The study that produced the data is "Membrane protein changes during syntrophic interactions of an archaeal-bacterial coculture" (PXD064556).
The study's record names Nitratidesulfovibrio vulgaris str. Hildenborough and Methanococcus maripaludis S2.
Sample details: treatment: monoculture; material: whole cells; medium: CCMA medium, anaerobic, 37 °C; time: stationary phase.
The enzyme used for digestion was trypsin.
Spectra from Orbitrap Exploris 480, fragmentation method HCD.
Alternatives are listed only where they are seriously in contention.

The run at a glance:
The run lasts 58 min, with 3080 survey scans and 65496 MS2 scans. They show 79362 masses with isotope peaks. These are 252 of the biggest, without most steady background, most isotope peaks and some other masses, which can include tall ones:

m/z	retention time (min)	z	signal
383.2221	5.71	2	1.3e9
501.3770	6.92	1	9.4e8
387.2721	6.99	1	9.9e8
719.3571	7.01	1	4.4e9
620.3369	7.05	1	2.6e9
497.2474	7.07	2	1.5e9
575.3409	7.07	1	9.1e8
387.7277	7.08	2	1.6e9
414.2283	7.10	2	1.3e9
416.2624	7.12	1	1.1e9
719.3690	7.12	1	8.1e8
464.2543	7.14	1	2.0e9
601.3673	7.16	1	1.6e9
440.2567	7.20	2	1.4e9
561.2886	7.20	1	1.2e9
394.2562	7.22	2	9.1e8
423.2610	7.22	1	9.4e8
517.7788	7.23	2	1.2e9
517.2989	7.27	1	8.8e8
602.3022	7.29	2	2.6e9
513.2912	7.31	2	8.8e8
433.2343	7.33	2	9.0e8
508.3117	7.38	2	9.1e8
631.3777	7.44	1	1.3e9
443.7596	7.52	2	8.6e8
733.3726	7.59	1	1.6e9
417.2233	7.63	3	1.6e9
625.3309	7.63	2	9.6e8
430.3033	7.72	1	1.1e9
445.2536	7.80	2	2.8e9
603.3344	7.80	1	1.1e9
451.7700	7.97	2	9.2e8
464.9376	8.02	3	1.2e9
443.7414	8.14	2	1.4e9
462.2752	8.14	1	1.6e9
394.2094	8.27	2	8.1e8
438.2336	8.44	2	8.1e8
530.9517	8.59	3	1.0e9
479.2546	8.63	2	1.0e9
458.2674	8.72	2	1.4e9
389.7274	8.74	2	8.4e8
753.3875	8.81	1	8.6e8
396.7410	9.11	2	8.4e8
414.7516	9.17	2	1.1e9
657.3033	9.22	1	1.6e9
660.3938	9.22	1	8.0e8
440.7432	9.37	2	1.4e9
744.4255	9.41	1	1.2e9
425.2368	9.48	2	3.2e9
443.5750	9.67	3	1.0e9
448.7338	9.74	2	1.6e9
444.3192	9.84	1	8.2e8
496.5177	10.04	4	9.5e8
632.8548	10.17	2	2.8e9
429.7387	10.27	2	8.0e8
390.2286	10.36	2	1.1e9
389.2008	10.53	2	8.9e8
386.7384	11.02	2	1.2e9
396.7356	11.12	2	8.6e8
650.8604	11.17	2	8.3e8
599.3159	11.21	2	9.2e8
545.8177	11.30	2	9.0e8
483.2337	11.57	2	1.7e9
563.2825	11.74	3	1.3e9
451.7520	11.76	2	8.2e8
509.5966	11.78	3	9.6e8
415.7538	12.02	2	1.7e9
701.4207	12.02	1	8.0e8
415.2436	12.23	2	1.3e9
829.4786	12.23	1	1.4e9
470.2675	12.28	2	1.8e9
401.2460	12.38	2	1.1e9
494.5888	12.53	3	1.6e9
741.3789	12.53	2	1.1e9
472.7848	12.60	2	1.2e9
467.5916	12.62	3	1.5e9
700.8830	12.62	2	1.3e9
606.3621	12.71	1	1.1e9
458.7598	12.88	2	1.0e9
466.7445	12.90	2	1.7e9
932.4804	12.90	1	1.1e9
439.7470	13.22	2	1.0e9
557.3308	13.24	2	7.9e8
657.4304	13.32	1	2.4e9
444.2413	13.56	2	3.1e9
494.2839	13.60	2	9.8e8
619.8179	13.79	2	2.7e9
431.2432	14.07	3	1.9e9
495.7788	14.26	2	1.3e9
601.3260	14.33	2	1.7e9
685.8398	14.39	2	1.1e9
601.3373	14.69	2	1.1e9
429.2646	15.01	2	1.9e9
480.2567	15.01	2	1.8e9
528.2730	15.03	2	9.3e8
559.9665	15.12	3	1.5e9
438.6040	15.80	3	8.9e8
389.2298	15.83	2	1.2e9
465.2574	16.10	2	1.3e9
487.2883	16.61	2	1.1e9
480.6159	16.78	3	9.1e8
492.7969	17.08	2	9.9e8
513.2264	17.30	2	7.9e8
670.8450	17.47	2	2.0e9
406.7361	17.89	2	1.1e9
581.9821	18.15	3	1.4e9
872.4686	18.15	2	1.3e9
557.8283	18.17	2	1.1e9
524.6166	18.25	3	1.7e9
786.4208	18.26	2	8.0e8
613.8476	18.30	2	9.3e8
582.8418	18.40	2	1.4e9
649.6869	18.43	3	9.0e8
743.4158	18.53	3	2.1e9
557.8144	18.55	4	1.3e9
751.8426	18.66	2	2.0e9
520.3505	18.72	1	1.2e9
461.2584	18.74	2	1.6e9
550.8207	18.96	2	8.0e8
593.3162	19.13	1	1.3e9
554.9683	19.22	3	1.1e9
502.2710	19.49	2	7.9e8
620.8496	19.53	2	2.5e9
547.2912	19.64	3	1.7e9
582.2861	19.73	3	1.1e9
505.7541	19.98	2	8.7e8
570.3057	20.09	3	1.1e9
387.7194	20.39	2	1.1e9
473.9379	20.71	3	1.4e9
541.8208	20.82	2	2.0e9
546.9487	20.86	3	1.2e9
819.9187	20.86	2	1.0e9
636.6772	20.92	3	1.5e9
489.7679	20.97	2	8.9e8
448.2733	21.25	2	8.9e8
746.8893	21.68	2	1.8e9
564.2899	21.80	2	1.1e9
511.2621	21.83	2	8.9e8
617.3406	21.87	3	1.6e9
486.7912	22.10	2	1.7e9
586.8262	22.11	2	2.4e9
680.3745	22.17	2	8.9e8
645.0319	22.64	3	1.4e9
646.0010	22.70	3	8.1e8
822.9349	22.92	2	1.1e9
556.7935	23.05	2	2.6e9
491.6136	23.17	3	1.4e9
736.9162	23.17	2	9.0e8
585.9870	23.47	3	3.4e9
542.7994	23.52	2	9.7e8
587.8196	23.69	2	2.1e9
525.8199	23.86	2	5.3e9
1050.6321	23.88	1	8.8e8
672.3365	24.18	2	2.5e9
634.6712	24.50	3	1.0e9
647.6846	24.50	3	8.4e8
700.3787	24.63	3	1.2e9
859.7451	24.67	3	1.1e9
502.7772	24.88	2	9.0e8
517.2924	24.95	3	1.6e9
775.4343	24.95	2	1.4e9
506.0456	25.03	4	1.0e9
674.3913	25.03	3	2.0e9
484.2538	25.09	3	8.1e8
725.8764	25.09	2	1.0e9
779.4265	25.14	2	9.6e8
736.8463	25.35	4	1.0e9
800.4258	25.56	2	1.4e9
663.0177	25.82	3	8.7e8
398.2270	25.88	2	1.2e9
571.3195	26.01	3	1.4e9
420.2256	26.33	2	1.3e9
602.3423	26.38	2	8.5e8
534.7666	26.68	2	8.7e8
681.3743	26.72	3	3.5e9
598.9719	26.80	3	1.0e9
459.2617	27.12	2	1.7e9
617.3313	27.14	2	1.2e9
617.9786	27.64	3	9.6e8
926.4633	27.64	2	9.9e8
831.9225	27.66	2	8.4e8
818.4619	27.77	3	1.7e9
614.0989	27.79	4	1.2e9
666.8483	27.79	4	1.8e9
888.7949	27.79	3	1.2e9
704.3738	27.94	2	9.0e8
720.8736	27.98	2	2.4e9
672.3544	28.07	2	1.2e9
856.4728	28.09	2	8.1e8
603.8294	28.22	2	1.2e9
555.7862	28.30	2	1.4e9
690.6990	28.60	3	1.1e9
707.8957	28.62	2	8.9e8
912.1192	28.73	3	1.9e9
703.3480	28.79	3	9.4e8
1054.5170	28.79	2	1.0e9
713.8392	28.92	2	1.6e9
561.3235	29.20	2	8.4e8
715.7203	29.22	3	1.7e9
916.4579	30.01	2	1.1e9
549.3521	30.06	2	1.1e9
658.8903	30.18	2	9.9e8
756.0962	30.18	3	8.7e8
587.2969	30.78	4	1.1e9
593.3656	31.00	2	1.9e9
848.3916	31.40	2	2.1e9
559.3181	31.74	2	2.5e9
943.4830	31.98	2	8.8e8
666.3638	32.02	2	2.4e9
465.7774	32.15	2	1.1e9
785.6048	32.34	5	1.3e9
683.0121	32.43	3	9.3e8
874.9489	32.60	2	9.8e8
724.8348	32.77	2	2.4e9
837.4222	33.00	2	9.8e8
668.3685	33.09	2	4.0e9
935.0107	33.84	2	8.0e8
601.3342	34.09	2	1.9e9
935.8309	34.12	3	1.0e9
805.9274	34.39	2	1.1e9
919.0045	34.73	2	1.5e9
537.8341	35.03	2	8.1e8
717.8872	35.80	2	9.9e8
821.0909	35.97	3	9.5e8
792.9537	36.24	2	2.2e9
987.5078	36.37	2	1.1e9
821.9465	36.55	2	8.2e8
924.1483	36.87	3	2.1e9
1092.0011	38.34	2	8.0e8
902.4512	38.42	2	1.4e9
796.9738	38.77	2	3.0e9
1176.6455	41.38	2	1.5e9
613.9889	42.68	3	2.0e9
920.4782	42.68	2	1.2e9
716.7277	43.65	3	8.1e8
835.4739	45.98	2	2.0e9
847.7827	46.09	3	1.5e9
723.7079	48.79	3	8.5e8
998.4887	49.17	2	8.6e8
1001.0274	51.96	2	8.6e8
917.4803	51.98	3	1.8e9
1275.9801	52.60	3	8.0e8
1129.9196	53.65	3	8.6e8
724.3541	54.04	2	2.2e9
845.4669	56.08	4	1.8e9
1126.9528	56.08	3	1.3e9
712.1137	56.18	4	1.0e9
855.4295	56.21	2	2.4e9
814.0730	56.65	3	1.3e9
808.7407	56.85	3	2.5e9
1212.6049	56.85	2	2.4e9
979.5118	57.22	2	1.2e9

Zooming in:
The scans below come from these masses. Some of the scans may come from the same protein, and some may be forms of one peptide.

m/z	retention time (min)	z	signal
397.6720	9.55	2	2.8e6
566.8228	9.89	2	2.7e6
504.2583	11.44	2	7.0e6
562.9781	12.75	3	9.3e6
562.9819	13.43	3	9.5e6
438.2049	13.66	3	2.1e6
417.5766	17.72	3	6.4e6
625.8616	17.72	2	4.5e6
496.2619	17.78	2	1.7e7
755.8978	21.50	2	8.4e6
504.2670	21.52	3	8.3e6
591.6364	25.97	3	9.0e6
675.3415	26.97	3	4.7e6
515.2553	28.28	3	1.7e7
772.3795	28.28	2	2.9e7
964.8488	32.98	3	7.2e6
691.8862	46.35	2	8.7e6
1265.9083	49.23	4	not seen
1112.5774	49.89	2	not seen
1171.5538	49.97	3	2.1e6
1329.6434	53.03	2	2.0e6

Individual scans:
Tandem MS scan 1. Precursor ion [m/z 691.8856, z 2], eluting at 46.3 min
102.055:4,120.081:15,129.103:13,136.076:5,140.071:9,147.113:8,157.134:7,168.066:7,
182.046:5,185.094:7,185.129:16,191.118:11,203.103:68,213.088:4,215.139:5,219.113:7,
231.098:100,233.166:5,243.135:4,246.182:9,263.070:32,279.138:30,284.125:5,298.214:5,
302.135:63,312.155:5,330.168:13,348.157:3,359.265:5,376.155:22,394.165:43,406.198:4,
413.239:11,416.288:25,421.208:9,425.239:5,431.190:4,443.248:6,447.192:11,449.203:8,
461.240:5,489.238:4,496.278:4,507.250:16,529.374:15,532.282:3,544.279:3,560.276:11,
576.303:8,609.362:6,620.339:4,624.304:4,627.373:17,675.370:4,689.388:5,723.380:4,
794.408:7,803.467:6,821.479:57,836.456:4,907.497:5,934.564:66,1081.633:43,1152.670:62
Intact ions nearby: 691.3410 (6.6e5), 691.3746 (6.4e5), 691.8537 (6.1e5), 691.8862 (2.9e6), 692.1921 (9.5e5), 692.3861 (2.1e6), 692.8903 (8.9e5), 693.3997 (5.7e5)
First choice: TEAFLEYLGLVK
Confidence: 99%
Source protein: Conserved hypothetical archaeal protein (MMP1720, Q6LWI9)
Marked peaks: y1 (147.113) | y2 (246.182) | y3 (359.265) | y4 (416.288) | y5 (529.374) | y7 (821.479) | y8 (934.564) | y9 (1081.633) | y10 (1152.670) | b2 (231.098) | b3 (302.135) | b4 (449.203) | y1-H2O (129.103) | y7-H2O (803.467) | b2-H2O (213.088) | b3-H2O (284.125) | b4-H2O (431.190) | b5-H2O (544.279) | a2 (203.103) | a4 (421.208) | internal-AF-CO (191.118) | internal-LE-CO (215.139) | internal-AF (219.113) | internal-LE (243.135) | internal-EAF (348.157) | internal-LEY (406.198) | internal-EAFL (461.240) | immonium E (102.055) | immonium F (120.081) | immonium Y (136.076)

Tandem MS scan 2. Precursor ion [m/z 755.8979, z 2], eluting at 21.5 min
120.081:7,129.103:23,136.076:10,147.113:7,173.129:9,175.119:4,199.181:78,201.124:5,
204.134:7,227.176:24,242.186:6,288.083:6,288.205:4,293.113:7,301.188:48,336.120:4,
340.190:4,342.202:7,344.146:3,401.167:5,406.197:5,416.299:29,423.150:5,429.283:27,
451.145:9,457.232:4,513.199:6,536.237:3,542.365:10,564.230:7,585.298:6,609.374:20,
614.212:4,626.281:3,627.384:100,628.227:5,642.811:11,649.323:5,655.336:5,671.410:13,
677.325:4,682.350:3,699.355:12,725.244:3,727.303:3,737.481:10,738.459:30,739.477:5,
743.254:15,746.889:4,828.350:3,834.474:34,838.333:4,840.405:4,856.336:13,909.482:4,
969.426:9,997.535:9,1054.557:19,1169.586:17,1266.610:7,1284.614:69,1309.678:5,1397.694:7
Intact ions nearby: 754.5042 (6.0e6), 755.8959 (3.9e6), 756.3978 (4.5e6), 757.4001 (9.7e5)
First choice: IIDDGYYEIKPGK
Confidence: 99%
Source protein: Conserved hypothetical archaeal protein (MMP1720, Q6LWI9)
Marked peaks: y1 (147.113) | y2 (204.134) | y3 (301.188) | y4 (429.283) | y5 (542.365) | y6 (671.410) | y7 (834.474) | y8 (997.535) | y9 (1054.557) | y10 (1169.586) | y10^2+ (585.298) | y11 (1284.614) | y11^2+ (642.811) | y12 (1397.694) | y12^2+ (699.355) | b2 (227.176) | b3 (342.202) | b4 (457.232) | b6 (677.325) | b8 (969.426) | y1-H2O (129.103) | y11-H2O (1266.610) | a2 (199.181) | a6 (649.323) | precursor-H2O^2+ (746.889) | internal-IK (242.186) | internal-DDG (288.083) | internal-YE (293.113) | internal-DGY (336.120) | internal-IDD (344.146) | internal-IDDG (401.167) | internal-YEI (406.197) | internal-DDGY (451.145) | internal-GYYE (513.199) | immonium Y (136.076)

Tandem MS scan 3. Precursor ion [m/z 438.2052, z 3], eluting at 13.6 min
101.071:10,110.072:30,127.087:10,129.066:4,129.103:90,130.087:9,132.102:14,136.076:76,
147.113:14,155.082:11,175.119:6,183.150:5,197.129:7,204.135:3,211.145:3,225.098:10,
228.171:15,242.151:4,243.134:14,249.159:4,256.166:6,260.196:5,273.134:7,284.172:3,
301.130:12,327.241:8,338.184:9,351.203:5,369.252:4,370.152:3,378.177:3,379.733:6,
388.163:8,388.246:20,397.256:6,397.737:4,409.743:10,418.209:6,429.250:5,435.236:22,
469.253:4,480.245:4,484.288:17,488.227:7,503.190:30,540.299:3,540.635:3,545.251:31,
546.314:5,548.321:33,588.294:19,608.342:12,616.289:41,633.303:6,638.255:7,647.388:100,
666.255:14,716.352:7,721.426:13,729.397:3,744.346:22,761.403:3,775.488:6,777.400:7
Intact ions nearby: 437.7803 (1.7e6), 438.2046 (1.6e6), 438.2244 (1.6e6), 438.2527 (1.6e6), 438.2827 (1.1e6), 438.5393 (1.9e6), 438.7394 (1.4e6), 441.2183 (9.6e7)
First choice: HYSDYYSHIK
Confidence: 99%
Source protein: Conserved hypothetical archaeal protein (MMP1720, Q6LWI9)
Marked peaks: y1 (147.113) | y2 (260.196) | y3 (397.256) | y4 (484.288) | b2 (301.130) | b3 (388.163) | b4 (503.190) | b5 (666.255) | y1-H2O (129.103) | y1-NH3 (130.087) | b3-H2O (370.152) | a2 (273.134) | a5 (638.255) | immonium H (110.072) | immonium Y (136.076)
Probably mixed in: VKVLPYR, 2+, precursor 437.78. Ions: y1 (175.119) | b2 (228.171) | b3 (327.241) | y2 (338.184) | y3 (435.236) | y4 (548.321) | y5 (647.388) | y6 (775.488)

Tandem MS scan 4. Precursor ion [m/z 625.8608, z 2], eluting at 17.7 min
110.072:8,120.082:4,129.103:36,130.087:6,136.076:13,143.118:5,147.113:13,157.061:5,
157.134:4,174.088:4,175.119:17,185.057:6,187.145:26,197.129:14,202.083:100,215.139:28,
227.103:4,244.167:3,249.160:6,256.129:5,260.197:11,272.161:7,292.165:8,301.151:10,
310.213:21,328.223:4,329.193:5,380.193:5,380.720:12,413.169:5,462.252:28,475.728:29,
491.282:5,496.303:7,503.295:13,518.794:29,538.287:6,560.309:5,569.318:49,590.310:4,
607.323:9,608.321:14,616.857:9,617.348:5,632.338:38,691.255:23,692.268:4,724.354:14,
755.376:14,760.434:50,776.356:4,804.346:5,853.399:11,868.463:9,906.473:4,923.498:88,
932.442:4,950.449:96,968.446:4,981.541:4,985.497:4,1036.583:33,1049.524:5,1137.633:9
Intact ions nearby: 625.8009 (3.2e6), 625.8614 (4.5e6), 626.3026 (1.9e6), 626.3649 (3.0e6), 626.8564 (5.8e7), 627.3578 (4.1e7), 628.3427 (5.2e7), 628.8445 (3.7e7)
First choice: ITIYKENITR
Confidence: 99%
Source protein: Conserved hypothetical archaeal protein (MMP1720, Q6LWI9)
Marked peaks: y1 (175.119) | y4 (503.295) | y5 (632.338) | y6 (760.434) | y6^2+ (380.720) | y7 (923.498) | y7^2+ (462.252) | y8 (1036.583) | y8^2+ (518.794) | y9 (1137.633) | y9^2+ (569.318) | b2 (215.139) | b3 (328.223) | y7-NH3 (906.473) | y9-H2O^2+ (560.309) | b2-H2O (197.129) | b3-H2O (310.213) | a2 (187.145) | precursor-H2O^2+ (616.857) | precursor-NH3^2+ (617.348) | internal-YK (292.165) | immonium Y (136.076)
Probably mixed in: SNVPEGEYDIK, 2+, precursor 625.80. Ions: y1 (147.113) | b2 (202.083) | y2 (260.197) | b3 (301.151) | y4 (538.287) | y6 (724.354) | y7 (853.399) | y8 (950.449) | y9 (1049.524)

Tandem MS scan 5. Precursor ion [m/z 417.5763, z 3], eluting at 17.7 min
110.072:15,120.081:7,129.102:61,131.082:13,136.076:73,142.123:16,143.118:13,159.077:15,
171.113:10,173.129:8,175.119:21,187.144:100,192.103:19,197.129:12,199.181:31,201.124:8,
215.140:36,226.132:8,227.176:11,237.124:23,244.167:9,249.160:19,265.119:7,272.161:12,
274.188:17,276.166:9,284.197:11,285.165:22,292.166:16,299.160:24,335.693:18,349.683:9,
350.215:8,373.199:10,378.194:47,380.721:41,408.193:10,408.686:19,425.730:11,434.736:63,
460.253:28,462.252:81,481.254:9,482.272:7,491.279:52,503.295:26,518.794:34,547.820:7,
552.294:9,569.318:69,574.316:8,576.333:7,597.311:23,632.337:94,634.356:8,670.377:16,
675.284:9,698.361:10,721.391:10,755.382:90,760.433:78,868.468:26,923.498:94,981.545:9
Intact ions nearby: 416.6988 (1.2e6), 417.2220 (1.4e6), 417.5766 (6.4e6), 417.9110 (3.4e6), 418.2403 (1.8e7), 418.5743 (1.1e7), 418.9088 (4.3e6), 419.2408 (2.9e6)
The same neutral mass as scan 4, in a different charge state and at about the same time. The peaks in common include scan 4's y4, y5, y6, y6^2+, y7, y7^2+, y8^2+ and y9^2+.
First choice: ITIYKENITR
Confidence: 99%
Source protein: Conserved hypothetical archaeal protein (MMP1720, Q6LWI9)
Marked peaks: y1 (175.119) | y2 (276.166) | y4 (503.295) | y5 (632.337) | y6 (760.433) | y6^2+ (380.721) | y7 (923.498) | y7^2+ (462.252) | y8^2+ (518.794) | y9^2+ (569.318) | b2 (215.140) | b2-H2O (197.129) | a2 (187.144) | internal-YK (292.166) | immonium Y (136.076)
Probably mixed in: TGILIGTHGEVR, 3+, precursor 418.24. Ions: b2 (159.077) | b3 (272.161) | y2 (274.188) | y4 (460.253) | y5 (597.311) | y6 (698.361) | y7 (755.382) | y8 (868.468) | y9 (981.545)

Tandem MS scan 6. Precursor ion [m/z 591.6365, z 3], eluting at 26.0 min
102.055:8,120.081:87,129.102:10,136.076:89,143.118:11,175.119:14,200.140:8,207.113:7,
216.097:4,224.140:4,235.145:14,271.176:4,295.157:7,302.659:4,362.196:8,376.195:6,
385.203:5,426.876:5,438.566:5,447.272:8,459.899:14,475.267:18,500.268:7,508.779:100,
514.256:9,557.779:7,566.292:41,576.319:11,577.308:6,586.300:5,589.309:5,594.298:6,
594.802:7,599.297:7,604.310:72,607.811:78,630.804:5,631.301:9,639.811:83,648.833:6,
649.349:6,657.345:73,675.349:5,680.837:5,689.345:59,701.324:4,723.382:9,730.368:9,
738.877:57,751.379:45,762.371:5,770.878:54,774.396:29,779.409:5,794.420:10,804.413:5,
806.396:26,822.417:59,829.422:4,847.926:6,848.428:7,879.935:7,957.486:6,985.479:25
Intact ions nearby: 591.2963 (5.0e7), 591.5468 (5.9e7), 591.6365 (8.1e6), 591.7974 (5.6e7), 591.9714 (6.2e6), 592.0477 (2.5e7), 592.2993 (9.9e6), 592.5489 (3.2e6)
First choice: no peptide assigned

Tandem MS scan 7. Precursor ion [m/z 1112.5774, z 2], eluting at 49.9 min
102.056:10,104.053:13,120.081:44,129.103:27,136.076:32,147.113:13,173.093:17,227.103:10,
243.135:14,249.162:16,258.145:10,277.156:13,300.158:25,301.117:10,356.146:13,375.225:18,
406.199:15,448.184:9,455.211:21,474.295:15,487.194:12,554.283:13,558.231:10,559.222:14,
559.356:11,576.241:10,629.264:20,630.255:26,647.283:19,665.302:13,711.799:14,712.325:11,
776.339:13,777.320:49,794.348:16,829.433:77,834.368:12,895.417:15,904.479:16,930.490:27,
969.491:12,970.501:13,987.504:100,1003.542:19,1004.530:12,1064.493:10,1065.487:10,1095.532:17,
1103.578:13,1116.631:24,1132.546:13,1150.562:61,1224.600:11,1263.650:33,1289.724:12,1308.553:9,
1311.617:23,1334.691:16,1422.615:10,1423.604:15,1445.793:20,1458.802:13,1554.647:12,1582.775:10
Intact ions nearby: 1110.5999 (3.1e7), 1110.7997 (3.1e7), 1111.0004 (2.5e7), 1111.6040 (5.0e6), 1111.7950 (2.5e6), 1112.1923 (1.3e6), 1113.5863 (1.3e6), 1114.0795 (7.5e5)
First choice: YLEMGAIDTLIVTEDIGITR picked at isotope +1
Confidence: 90%
Source protein: Peptide chain release factor subunit 1 (prf1, P61731)
Marked peaks: y5 (559.356) | y8 (904.479) | y9 (1003.542) | y10 (1116.631) | y13 (1445.793) | b2 (277.156) | b3 (406.199) | b6 (665.302) | b6-H2O (647.283) | a2 (249.162) | precursor-NH3^2+ (1103.578) | immonium E (102.056) | immonium M (104.053) | immonium Y (136.076)

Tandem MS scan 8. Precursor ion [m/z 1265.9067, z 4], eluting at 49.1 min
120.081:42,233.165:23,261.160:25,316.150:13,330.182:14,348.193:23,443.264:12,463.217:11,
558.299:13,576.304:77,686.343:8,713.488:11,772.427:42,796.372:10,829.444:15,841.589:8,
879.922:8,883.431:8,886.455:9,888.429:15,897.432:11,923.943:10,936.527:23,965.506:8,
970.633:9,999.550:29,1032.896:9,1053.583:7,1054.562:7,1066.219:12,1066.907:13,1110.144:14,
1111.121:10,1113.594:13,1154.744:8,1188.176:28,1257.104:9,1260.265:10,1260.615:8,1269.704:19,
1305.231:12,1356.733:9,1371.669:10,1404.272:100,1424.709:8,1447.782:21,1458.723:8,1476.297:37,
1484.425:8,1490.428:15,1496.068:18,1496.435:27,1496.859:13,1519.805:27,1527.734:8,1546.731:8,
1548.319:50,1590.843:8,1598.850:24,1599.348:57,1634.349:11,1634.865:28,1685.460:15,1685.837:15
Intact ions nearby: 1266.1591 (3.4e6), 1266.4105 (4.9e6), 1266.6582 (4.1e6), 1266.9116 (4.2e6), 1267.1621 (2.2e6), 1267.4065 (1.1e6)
First choice: unknown

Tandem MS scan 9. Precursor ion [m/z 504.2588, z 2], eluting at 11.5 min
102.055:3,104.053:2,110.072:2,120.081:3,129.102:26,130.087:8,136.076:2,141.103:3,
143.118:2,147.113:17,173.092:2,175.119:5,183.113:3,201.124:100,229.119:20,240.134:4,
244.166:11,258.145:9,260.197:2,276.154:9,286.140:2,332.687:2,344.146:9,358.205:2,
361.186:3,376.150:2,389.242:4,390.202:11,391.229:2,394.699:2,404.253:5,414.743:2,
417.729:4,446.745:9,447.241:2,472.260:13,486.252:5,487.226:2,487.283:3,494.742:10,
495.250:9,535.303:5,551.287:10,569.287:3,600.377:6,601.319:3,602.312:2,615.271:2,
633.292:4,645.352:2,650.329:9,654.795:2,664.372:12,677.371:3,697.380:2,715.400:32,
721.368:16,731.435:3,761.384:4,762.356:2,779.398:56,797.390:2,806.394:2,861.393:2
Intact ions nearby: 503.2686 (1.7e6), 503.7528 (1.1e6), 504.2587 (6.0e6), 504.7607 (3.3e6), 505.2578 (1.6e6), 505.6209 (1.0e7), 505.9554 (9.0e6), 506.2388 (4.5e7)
First choice: DIDLM[+15.9949]KEK
Confidence: 50%
Also possible: DLDLM[+15.9949]KEK, probability 50%
Leucine and isoleucine cannot be told apart here.
Source protein: Peptide chain release factor subunit 1 (prf1, P61731)
Marked peaks (first sequence): y1 (147.113) | y2 (276.154) | y3 (404.253) | y4 (551.287) | y5 (664.372) | y5^2+ (332.687) | y6 (779.398) | y6^2+ (390.202) | y7^2+ (446.745) | b2 (229.119) | b3 (344.146) | y1-H2O (129.102) | y1-NH3 (130.087) | y2-H2O (258.145) | y6-CH4SO (715.400) | y6-H2O (761.384) | y6-CH4SO^2+ (358.205) | y7-CH4SO^2+ (414.743) | a2 (201.124) | precursor-CH4SO^2+ (472.260) | precursor-H2O^2+ (495.250) | immonium E (102.055) | immonium M (104.053)

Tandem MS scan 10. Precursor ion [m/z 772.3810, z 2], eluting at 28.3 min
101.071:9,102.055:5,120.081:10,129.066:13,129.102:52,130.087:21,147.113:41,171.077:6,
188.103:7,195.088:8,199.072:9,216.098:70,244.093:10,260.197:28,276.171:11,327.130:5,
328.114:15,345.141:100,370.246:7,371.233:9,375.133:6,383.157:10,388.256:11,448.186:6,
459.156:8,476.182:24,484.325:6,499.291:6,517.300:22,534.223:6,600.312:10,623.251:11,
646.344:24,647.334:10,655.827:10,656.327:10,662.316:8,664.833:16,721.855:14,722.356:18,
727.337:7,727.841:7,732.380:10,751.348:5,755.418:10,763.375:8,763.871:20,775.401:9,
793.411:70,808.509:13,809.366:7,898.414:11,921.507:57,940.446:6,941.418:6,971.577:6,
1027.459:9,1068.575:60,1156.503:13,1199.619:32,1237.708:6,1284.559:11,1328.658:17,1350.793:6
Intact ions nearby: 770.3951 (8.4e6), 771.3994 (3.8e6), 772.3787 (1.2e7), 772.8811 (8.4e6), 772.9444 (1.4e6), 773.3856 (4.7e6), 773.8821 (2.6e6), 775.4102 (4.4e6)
First choice: TNEMFKFEEQLK
Confidence: 99%
Source protein: Peptide chain release factor subunit 1 (prf1, P61731)
Marked peaks: y1 (147.113) | y2 (260.197) | y3 (388.256) | y4 (517.300) | y5 (646.344) | y6 (793.411) | y7 (921.507) | y8 (1068.575) | y9 (1199.619) | y9^2+ (600.312) | y10 (1328.658) | y10^2+ (664.833) | y11^2+ (721.855) | b2 (216.098) | b3 (345.141) | b4 (476.182) | b5 (623.251) | b6 (751.348) | b7 (898.414) | b8 (1027.459) | b9 (1156.503) | b10 (1284.559) | y1-H2O (129.102) | y1-NH3 (130.087) | y3-H2O (370.246) | y3-NH3 (371.233) | y4-H2O (499.291) | y6-H2O (775.401) | y10-H2O^2+ (655.827) | b2-NH3 (199.072) | b3-H2O (327.130) | b3-NH3 (328.114) | b4-NH3 (459.156) | a2 (188.103) | a4 (448.186) | precursor-H2O^2+ (763.375) | precursor-NH3^2+ (763.871) | internal-NE (244.093) | internal-FK (276.171) | internal-NEM (375.133) | internal-FEEQ (534.223) | immonium Q (101.071) | immonium E (102.055) | immonium F (120.081) | y10-H2O^2+ 13C (656.327) | y11^2+ 13C (722.356)

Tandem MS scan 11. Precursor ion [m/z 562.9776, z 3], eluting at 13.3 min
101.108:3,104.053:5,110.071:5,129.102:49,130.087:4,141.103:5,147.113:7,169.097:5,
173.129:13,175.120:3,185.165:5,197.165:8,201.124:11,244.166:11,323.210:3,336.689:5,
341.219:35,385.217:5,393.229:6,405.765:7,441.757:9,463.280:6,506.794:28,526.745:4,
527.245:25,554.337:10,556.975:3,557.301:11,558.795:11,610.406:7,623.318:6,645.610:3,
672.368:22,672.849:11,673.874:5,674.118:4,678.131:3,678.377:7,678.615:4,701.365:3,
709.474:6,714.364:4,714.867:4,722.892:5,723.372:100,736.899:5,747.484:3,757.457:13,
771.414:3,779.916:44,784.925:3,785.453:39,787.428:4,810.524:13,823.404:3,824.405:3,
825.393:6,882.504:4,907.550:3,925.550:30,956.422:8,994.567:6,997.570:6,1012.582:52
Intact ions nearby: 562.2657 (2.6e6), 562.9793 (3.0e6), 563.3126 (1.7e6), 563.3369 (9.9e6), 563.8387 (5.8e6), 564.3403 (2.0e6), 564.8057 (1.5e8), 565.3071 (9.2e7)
First choice: KITVEVRDENTINR
Confidence: 90%
Source protein: Conserved hypothetical archaeal protein (MMP1720, Q6LWI9)
Marked peaks: y1 (175.120) | y9^2+ (558.795) | y10^2+ (623.318) | y11^2+ (672.849) | y12^2+ (723.372) | y13^2+ (779.916) | y3-NH3 (385.217) | y12-H2O^2+ (714.364) | y12-NH3^2+ (714.867) | y13-NH3^2+ (771.414) | a1 (101.108) | precursor-H2O^3+ (556.975) | precursor-NH3^3+ (557.301)
Probably mixed in: ISDTVRIPPK, 2+, precursor 563.34. Ions: y1 (147.113) | b2 (201.124) | y2 (244.166) | y3 (341.219) | y5 (610.406) | b6 (672.368) | y6 (709.474) | b7 (785.453) | y7 (810.524) | b8 (882.504) | y8 (925.550) | y9 (1012.582)

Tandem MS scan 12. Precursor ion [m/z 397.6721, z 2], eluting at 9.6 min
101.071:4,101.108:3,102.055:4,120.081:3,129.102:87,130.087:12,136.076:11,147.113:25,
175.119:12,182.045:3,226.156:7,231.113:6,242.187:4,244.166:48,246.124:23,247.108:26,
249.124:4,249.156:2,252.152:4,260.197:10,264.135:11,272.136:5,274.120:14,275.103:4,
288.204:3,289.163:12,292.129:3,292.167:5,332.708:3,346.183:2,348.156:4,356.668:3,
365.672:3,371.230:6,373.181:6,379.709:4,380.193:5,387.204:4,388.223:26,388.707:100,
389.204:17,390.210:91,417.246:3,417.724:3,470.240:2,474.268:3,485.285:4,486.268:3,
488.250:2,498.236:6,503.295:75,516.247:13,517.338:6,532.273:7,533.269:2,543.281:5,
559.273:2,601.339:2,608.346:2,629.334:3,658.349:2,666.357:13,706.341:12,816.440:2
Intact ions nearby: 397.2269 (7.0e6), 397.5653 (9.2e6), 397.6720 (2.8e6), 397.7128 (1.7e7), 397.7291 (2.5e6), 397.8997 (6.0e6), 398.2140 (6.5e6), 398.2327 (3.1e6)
First choice: none found

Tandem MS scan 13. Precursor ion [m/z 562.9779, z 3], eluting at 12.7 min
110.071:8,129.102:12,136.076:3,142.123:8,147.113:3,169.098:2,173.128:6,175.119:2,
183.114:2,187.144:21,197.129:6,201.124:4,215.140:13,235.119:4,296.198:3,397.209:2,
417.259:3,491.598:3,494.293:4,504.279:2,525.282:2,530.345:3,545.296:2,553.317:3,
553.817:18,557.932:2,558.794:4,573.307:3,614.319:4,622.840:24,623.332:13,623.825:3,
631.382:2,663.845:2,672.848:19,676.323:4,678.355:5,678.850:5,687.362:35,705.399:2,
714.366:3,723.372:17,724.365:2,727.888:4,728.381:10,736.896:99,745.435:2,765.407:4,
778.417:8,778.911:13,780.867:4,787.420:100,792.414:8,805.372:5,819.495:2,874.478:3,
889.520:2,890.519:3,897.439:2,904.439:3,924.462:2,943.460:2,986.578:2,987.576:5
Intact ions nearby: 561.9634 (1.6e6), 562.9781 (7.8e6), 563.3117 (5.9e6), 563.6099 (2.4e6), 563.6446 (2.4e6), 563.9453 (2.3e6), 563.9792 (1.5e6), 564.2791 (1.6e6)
First choice: ITVEVRDENTINRK
Confidence: 99%
Source protein: Conserved hypothetical archaeal protein (MMP1720, Q6LWI9)
Marked peaks: y1 (147.113) | y3 (417.259) | y4 (530.345) | y6 (745.435) | y7 (874.478) | y9^2+ (573.307) | y10^2+ (622.840) | y11^2+ (687.362) | y12^2+ (736.896) | y12^3+ (491.598) | y13^2+ (787.420) | y13^3+ (525.282) | b2 (215.140) | y1-H2O (129.102) | y11-H2O^2+ (678.355) | y11-NH3^2+ (678.850) | y12-H2O^2+ (727.888) | y12-NH3^2+ (728.381) | y13-H2O^2+ (778.417) | y13-NH3^2+ (778.911) | b2-H2O (197.129) | b3-H2O (296.198) | a2 (187.144) | internal-TV-CO (173.128) | internal-TV-H2O (183.114) | internal-TV (201.124)

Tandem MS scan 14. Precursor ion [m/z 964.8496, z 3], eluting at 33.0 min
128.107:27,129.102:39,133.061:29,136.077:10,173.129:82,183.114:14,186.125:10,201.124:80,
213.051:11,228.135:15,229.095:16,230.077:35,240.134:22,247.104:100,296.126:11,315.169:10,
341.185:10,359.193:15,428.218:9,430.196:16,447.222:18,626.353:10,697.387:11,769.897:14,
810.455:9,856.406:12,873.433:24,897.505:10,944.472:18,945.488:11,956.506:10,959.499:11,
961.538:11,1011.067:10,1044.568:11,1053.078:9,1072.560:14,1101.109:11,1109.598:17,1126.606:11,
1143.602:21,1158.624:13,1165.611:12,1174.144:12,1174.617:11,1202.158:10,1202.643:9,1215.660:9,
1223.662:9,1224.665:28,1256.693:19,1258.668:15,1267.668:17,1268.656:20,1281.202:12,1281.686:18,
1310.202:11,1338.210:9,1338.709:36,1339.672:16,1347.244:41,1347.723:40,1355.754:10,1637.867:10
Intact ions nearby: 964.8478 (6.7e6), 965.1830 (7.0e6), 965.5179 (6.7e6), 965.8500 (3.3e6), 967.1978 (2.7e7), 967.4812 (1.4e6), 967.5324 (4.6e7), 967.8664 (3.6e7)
First choice: VTGTSTELYDATGKLVIAKAPDTISLNN
Confidence: 90%
Source protein: Conserved hypothetical archaeal protein (MMP1720, Q6LWI9)
Marked peaks: y1 (133.061) | y2 (247.104) | y4 (447.222) | y8 (873.433) | y9 (944.472) | y10 (1072.560) | y11 (1143.602) | y12 (1256.693) | y13 (1355.754) | y24^2+ (1267.668) | b2 (201.124) | b4 (359.193) | b24^2+ (1223.662) | y2-H2O (229.095) | y2-NH3 (230.077) | y4-NH3 (430.196) | y8-NH3 (856.406) | b2-H2O (183.114) | b3-H2O (240.134) | b4-H2O (341.185) | b5-H2O (428.218) | b25-NH3^2+ (1258.668) | a2 (173.129) | internal-GK (186.125) | internal-LN (228.135) | internal-SLN (315.169) | immonium Y (136.077)

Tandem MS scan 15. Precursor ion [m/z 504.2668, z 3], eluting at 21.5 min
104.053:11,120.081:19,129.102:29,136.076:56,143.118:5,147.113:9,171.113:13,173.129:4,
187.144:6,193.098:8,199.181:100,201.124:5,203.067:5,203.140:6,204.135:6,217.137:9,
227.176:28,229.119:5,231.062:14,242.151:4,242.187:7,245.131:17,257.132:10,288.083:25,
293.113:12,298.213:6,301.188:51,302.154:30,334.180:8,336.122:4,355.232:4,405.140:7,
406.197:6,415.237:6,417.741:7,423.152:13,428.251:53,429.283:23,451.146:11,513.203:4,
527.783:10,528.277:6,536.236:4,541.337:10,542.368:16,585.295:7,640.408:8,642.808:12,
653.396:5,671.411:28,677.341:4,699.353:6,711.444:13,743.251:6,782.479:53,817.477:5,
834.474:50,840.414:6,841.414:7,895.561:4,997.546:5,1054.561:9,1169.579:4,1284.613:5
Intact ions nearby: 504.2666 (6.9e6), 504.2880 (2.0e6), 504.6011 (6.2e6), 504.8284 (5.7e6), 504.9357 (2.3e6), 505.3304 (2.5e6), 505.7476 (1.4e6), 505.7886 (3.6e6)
The same neutral mass as scan 2, at another charge and at about the same time. Shared peaks include that scan's y7, y8, y9, y10, y10^2+, y11, y11^2+ and y12^2+.
First choice: IIDDGYYEIKPGK
Confidence: 99%
Source protein: Conserved hypothetical archaeal protein (MMP1720, Q6LWI9)
Marked peaks: y1 (147.113) | y2 (204.135) | y3 (301.188) | y4 (429.283) | y5 (542.368) | y6 (671.411) | y7 (834.474) | y7^2+ (417.741) | y8 (997.546) | y9 (1054.561) | y9^2+ (527.783) | y10 (1169.579) | y10^2+ (585.295) | y11 (1284.613) | y11^2+ (642.808) | y12^2+ (699.353) | b2 (227.176) | y1-H2O (129.102) | y6-H2O (653.396) | a2 (199.181) | internal-ID-CO (201.124) | internal-DD-CO (203.067) | internal-ID (229.119) | internal-DD (231.062) | internal-IK (242.187) | internal-DDG (288.083) | internal-YE (293.113) | internal-DGY (336.122) | internal-YEI (406.197) | internal-DDGY (451.146) | internal-GYYE (513.203) | immonium Y (136.076)
Probably mixed in: IIAAVIPPSK, 2+, precursor 504.83. Ions: b3 (298.213) | y4 (428.251) | y5 (541.337) | y6 (640.408) | y7 (711.444) | y8 (782.479) | y9 (895.561)

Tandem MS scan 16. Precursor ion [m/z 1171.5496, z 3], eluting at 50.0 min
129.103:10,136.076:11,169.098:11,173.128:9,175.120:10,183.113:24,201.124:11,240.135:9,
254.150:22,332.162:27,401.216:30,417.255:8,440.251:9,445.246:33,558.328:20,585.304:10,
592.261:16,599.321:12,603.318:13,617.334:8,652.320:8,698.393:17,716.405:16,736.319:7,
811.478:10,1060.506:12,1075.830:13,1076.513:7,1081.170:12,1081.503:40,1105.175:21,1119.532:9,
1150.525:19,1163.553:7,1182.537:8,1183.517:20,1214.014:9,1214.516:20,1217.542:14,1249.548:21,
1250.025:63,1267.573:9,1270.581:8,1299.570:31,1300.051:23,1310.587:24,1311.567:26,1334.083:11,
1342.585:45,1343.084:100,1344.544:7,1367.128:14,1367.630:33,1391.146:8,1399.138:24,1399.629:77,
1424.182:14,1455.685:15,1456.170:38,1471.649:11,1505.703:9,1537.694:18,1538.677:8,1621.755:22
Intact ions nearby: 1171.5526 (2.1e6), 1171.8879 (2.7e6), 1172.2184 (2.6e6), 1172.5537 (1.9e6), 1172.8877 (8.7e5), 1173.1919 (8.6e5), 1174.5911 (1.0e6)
First choice: no confident match

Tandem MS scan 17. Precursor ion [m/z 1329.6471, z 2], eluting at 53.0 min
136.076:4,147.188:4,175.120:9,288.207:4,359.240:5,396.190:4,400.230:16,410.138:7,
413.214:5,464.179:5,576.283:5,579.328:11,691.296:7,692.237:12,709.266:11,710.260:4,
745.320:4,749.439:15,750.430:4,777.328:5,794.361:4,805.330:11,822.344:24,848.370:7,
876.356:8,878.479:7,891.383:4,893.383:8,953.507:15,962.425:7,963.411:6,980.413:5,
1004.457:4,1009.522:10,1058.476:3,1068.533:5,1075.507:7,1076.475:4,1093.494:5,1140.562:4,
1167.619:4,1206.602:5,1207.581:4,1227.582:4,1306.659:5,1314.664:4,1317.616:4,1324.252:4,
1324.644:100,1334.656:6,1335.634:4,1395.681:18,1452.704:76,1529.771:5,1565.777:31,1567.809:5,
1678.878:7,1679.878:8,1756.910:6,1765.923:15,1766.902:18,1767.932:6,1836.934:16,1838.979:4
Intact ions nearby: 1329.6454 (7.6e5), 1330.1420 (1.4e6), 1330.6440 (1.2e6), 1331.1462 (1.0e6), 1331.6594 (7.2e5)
First choice: no peptide assigned

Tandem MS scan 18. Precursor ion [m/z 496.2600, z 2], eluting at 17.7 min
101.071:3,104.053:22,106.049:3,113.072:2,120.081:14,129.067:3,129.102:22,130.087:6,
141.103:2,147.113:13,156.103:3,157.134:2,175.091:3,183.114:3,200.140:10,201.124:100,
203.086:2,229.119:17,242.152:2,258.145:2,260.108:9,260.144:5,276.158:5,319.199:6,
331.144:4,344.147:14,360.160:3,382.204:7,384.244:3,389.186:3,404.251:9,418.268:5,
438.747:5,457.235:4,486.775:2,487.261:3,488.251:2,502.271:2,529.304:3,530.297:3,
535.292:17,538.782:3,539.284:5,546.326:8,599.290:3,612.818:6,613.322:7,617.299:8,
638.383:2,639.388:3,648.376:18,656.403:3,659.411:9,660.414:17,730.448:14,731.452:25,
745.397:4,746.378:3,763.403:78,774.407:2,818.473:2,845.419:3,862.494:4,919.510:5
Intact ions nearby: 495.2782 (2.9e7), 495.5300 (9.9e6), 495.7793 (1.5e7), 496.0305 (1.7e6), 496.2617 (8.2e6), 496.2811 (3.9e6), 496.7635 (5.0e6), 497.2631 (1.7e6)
First choice: DIDLMKEK
Confidence: 50%
Also possible: DLDLMKEK, probability 50%
Leucine and isoleucine cannot be told apart here.
Source protein: Peptide chain release factor subunit 1 (prf1, P61731)
Marked peaks (first sequence): y1 (147.113) | y2 (276.158) | y3 (404.251) | y4 (535.292) | y5 (648.376) | y6 (763.403) | y6^2+ (382.204) | y7^2+ (438.747) | b2 (229.119) | b3 (344.147) | y1-H2O (129.102) | y1-NH3 (130.087) | y2-H2O (258.145) | y6-H2O (745.397) | y6-NH3 (746.378) | a2 (201.124) | internal-MK (260.144) | internal-DLM (360.160) | internal-MKE (389.186) | internal-DLMK (488.251) | internal-LMKE (502.271) | immonium M (104.053)

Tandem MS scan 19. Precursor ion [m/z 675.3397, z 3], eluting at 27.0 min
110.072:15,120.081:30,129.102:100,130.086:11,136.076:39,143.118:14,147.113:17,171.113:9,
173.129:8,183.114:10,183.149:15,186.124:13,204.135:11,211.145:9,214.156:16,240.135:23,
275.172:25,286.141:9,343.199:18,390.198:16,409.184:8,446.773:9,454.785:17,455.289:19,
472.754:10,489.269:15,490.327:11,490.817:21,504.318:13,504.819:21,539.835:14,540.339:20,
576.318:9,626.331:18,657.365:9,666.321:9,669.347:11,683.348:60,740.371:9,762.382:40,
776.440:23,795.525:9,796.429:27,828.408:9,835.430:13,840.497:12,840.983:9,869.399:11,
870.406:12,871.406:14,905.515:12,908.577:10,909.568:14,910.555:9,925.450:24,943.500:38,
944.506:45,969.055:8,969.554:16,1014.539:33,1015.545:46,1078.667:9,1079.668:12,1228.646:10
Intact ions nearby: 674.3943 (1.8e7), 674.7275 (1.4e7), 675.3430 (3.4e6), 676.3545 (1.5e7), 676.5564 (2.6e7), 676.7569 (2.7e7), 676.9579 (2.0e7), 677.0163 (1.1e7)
First choice: ELIKDDGGLSAYGEAQVMK
Confidence: 90%
Source protein: Peptide chain release factor subunit 1 (prf1, P61731)
Marked peaks: y1 (147.113) | y5 (576.318) | y7 (762.382) | y8 (925.450) | b8 (828.408) | y1-H2O (129.102) | y1-NH3 (130.086) | immonium Y (136.076)

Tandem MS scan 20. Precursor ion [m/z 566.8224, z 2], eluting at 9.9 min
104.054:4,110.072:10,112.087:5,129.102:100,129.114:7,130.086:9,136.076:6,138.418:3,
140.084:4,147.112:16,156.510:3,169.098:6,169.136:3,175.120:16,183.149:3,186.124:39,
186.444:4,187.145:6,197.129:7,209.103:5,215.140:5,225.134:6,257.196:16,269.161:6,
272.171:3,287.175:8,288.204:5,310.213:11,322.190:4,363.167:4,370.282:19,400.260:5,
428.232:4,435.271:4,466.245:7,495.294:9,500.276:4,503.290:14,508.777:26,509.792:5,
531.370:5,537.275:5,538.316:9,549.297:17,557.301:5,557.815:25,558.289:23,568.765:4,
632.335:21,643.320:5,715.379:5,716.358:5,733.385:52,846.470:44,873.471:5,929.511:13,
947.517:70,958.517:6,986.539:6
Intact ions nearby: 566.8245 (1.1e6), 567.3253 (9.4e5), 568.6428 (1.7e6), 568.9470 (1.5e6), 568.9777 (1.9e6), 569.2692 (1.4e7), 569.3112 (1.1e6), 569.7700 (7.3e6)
First choice: GKTLTESQIR
Confidence: 99%
Source protein: Putative potassium channel protein (MMP0027, Q6M190)
Marked peaks: y1 (175.120) | y2 (288.204) | y4 (503.290) | y5 (632.335) | y6 (733.385) | y7 (846.470) | y8 (947.517) | y9^2+ (538.316) | b2 (186.124) | b3 (287.175) | b4 (400.260) | b9 (958.517) | y6-H2O (715.379) | y6-NH3 (716.358) | y8-H2O (929.511) | b2-NH3 (169.098) | b3-H2O (269.161) | precursor-H2O^2+ (557.815) | internal-TL-CO (187.145) | internal-TL-H2O (197.129) | internal-TL (215.140) | immonium R-NH3 (112.087) | immonium R (129.114)

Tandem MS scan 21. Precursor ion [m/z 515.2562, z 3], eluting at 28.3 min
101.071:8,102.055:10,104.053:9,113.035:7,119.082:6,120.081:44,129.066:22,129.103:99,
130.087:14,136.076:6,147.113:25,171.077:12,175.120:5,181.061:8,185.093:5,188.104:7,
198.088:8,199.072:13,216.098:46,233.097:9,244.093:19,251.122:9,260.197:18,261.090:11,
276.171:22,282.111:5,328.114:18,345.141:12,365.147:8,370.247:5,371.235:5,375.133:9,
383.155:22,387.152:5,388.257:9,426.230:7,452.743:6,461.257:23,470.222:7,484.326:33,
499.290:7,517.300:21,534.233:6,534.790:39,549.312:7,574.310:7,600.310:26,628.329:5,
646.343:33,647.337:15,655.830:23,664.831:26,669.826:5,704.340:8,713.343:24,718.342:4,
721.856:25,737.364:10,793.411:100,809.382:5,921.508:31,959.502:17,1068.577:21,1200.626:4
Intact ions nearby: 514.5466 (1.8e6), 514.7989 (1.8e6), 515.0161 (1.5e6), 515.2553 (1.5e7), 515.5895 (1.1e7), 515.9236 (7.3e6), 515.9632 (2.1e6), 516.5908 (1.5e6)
Same neutral mass as scan 10, at another charge and at about the same time. The peaks in common include that scan's y4, y5, y6, y7, y8, y9^2+, y10^2+ and y11^2+.
First choice: TNEMFKFEEQLK
Confidence: 99%
Source protein: Peptide chain release factor subunit 1 (prf1, P61731)
Marked peaks: y1 (147.113) | y2 (260.197) | y3 (388.257) | y4 (517.300) | y5 (646.343) | y6 (793.411) | y7 (921.508) | y7^2+ (461.257) | y8 (1068.577) | y8^2+ (534.790) | y9^2+ (600.310) | y10^2+ (664.831) | y11^2+ (721.856) | b2 (216.098) | b3 (345.141) | y1-H2O (129.103) | y1-NH3 (130.087) | y3-H2O (370.247) | y3-NH3 (371.235) | y4-H2O (499.290) | y5-H2O (628.329) | y7-NH3^2+ (452.743) | y10-H2O^2+ (655.830) | y11-NH3^2+ (713.343) | b2-H2O (198.088) | b2-NH3 (199.072) | b3-NH3 (328.114) | a2 (188.104) | internal-EM-CO (233.097) | internal-NE (244.093) | internal-EM (261.090) | internal-FK (276.171) | internal-NEM (375.133) | internal-EEQ (387.152) | immonium Q (101.071) | immonium E (102.055) | immonium M (104.053) | immonium F (120.081)

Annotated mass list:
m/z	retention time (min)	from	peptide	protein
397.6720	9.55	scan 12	no label	-
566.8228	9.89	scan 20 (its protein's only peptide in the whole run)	GKTLTESQIR	Putative potassium channel protein (Q6M190) (rests on one peptide)
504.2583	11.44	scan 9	DIDLM[+15.9949]KEK (I or L uncertain)	prf1
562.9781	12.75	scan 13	ITVEVRDENTINRK	Conserved hypothetical archaeal protein (Q6LWI9)
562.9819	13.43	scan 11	KITVEVRDENTINR	Conserved hypothetical archaeal protein (Q6LWI9)
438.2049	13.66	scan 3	HYSDYYSHIK	Conserved hypothetical archaeal protein (Q6LWI9)
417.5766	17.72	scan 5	ITIYKENITR	Conserved hypothetical archaeal protein (Q6LWI9)
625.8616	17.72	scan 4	ITIYKENITR	Conserved hypothetical archaeal protein (Q6LWI9)
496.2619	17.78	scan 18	DIDLMKEK (I or L uncertain)	prf1
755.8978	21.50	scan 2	IIDDGYYEIKPGK	Conserved hypothetical archaeal protein (Q6LWI9)
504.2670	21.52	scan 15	IIDDGYYEIKPGK	Conserved hypothetical archaeal protein (Q6LWI9)
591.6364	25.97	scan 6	no label	-
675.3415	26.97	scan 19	ELIKDDGGLSAYGEAQVMK	prf1
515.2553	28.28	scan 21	TNEMFKFEEQLK	prf1
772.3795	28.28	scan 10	TNEMFKFEEQLK	prf1
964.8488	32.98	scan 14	VTGTSTELYDATGKLVIAKAPDTISLNN	Conserved hypothetical archaeal protein (Q6LWI9)
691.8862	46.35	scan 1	TEAFLEYLGLVK	Conserved hypothetical archaeal protein (Q6LWI9)
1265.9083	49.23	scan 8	no label	-
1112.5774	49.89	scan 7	YLEMGAIDTLIVTEDIGITR picked at isotope +1	prf1
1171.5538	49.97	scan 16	no label	-
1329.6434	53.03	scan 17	no label	-

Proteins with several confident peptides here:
- Scans 1, 2, 3, 4, 5, 11, 13, 14 and 15: 7 peptides of Conserved hypothetical archaeal protein (MMP1720, Q6LWI9). These scans cover residues 71-82, 144-156, 224-238, 288-297 and 561-598 of its 598 residues.
- Scans 7, 9, 10, 18, 19 and 21: 4 peptides of Peptide chain release factor subunit 1 (prf1, P61731). These scans cover residues 274-281, 290-328 and 346-357 of its 419 residues.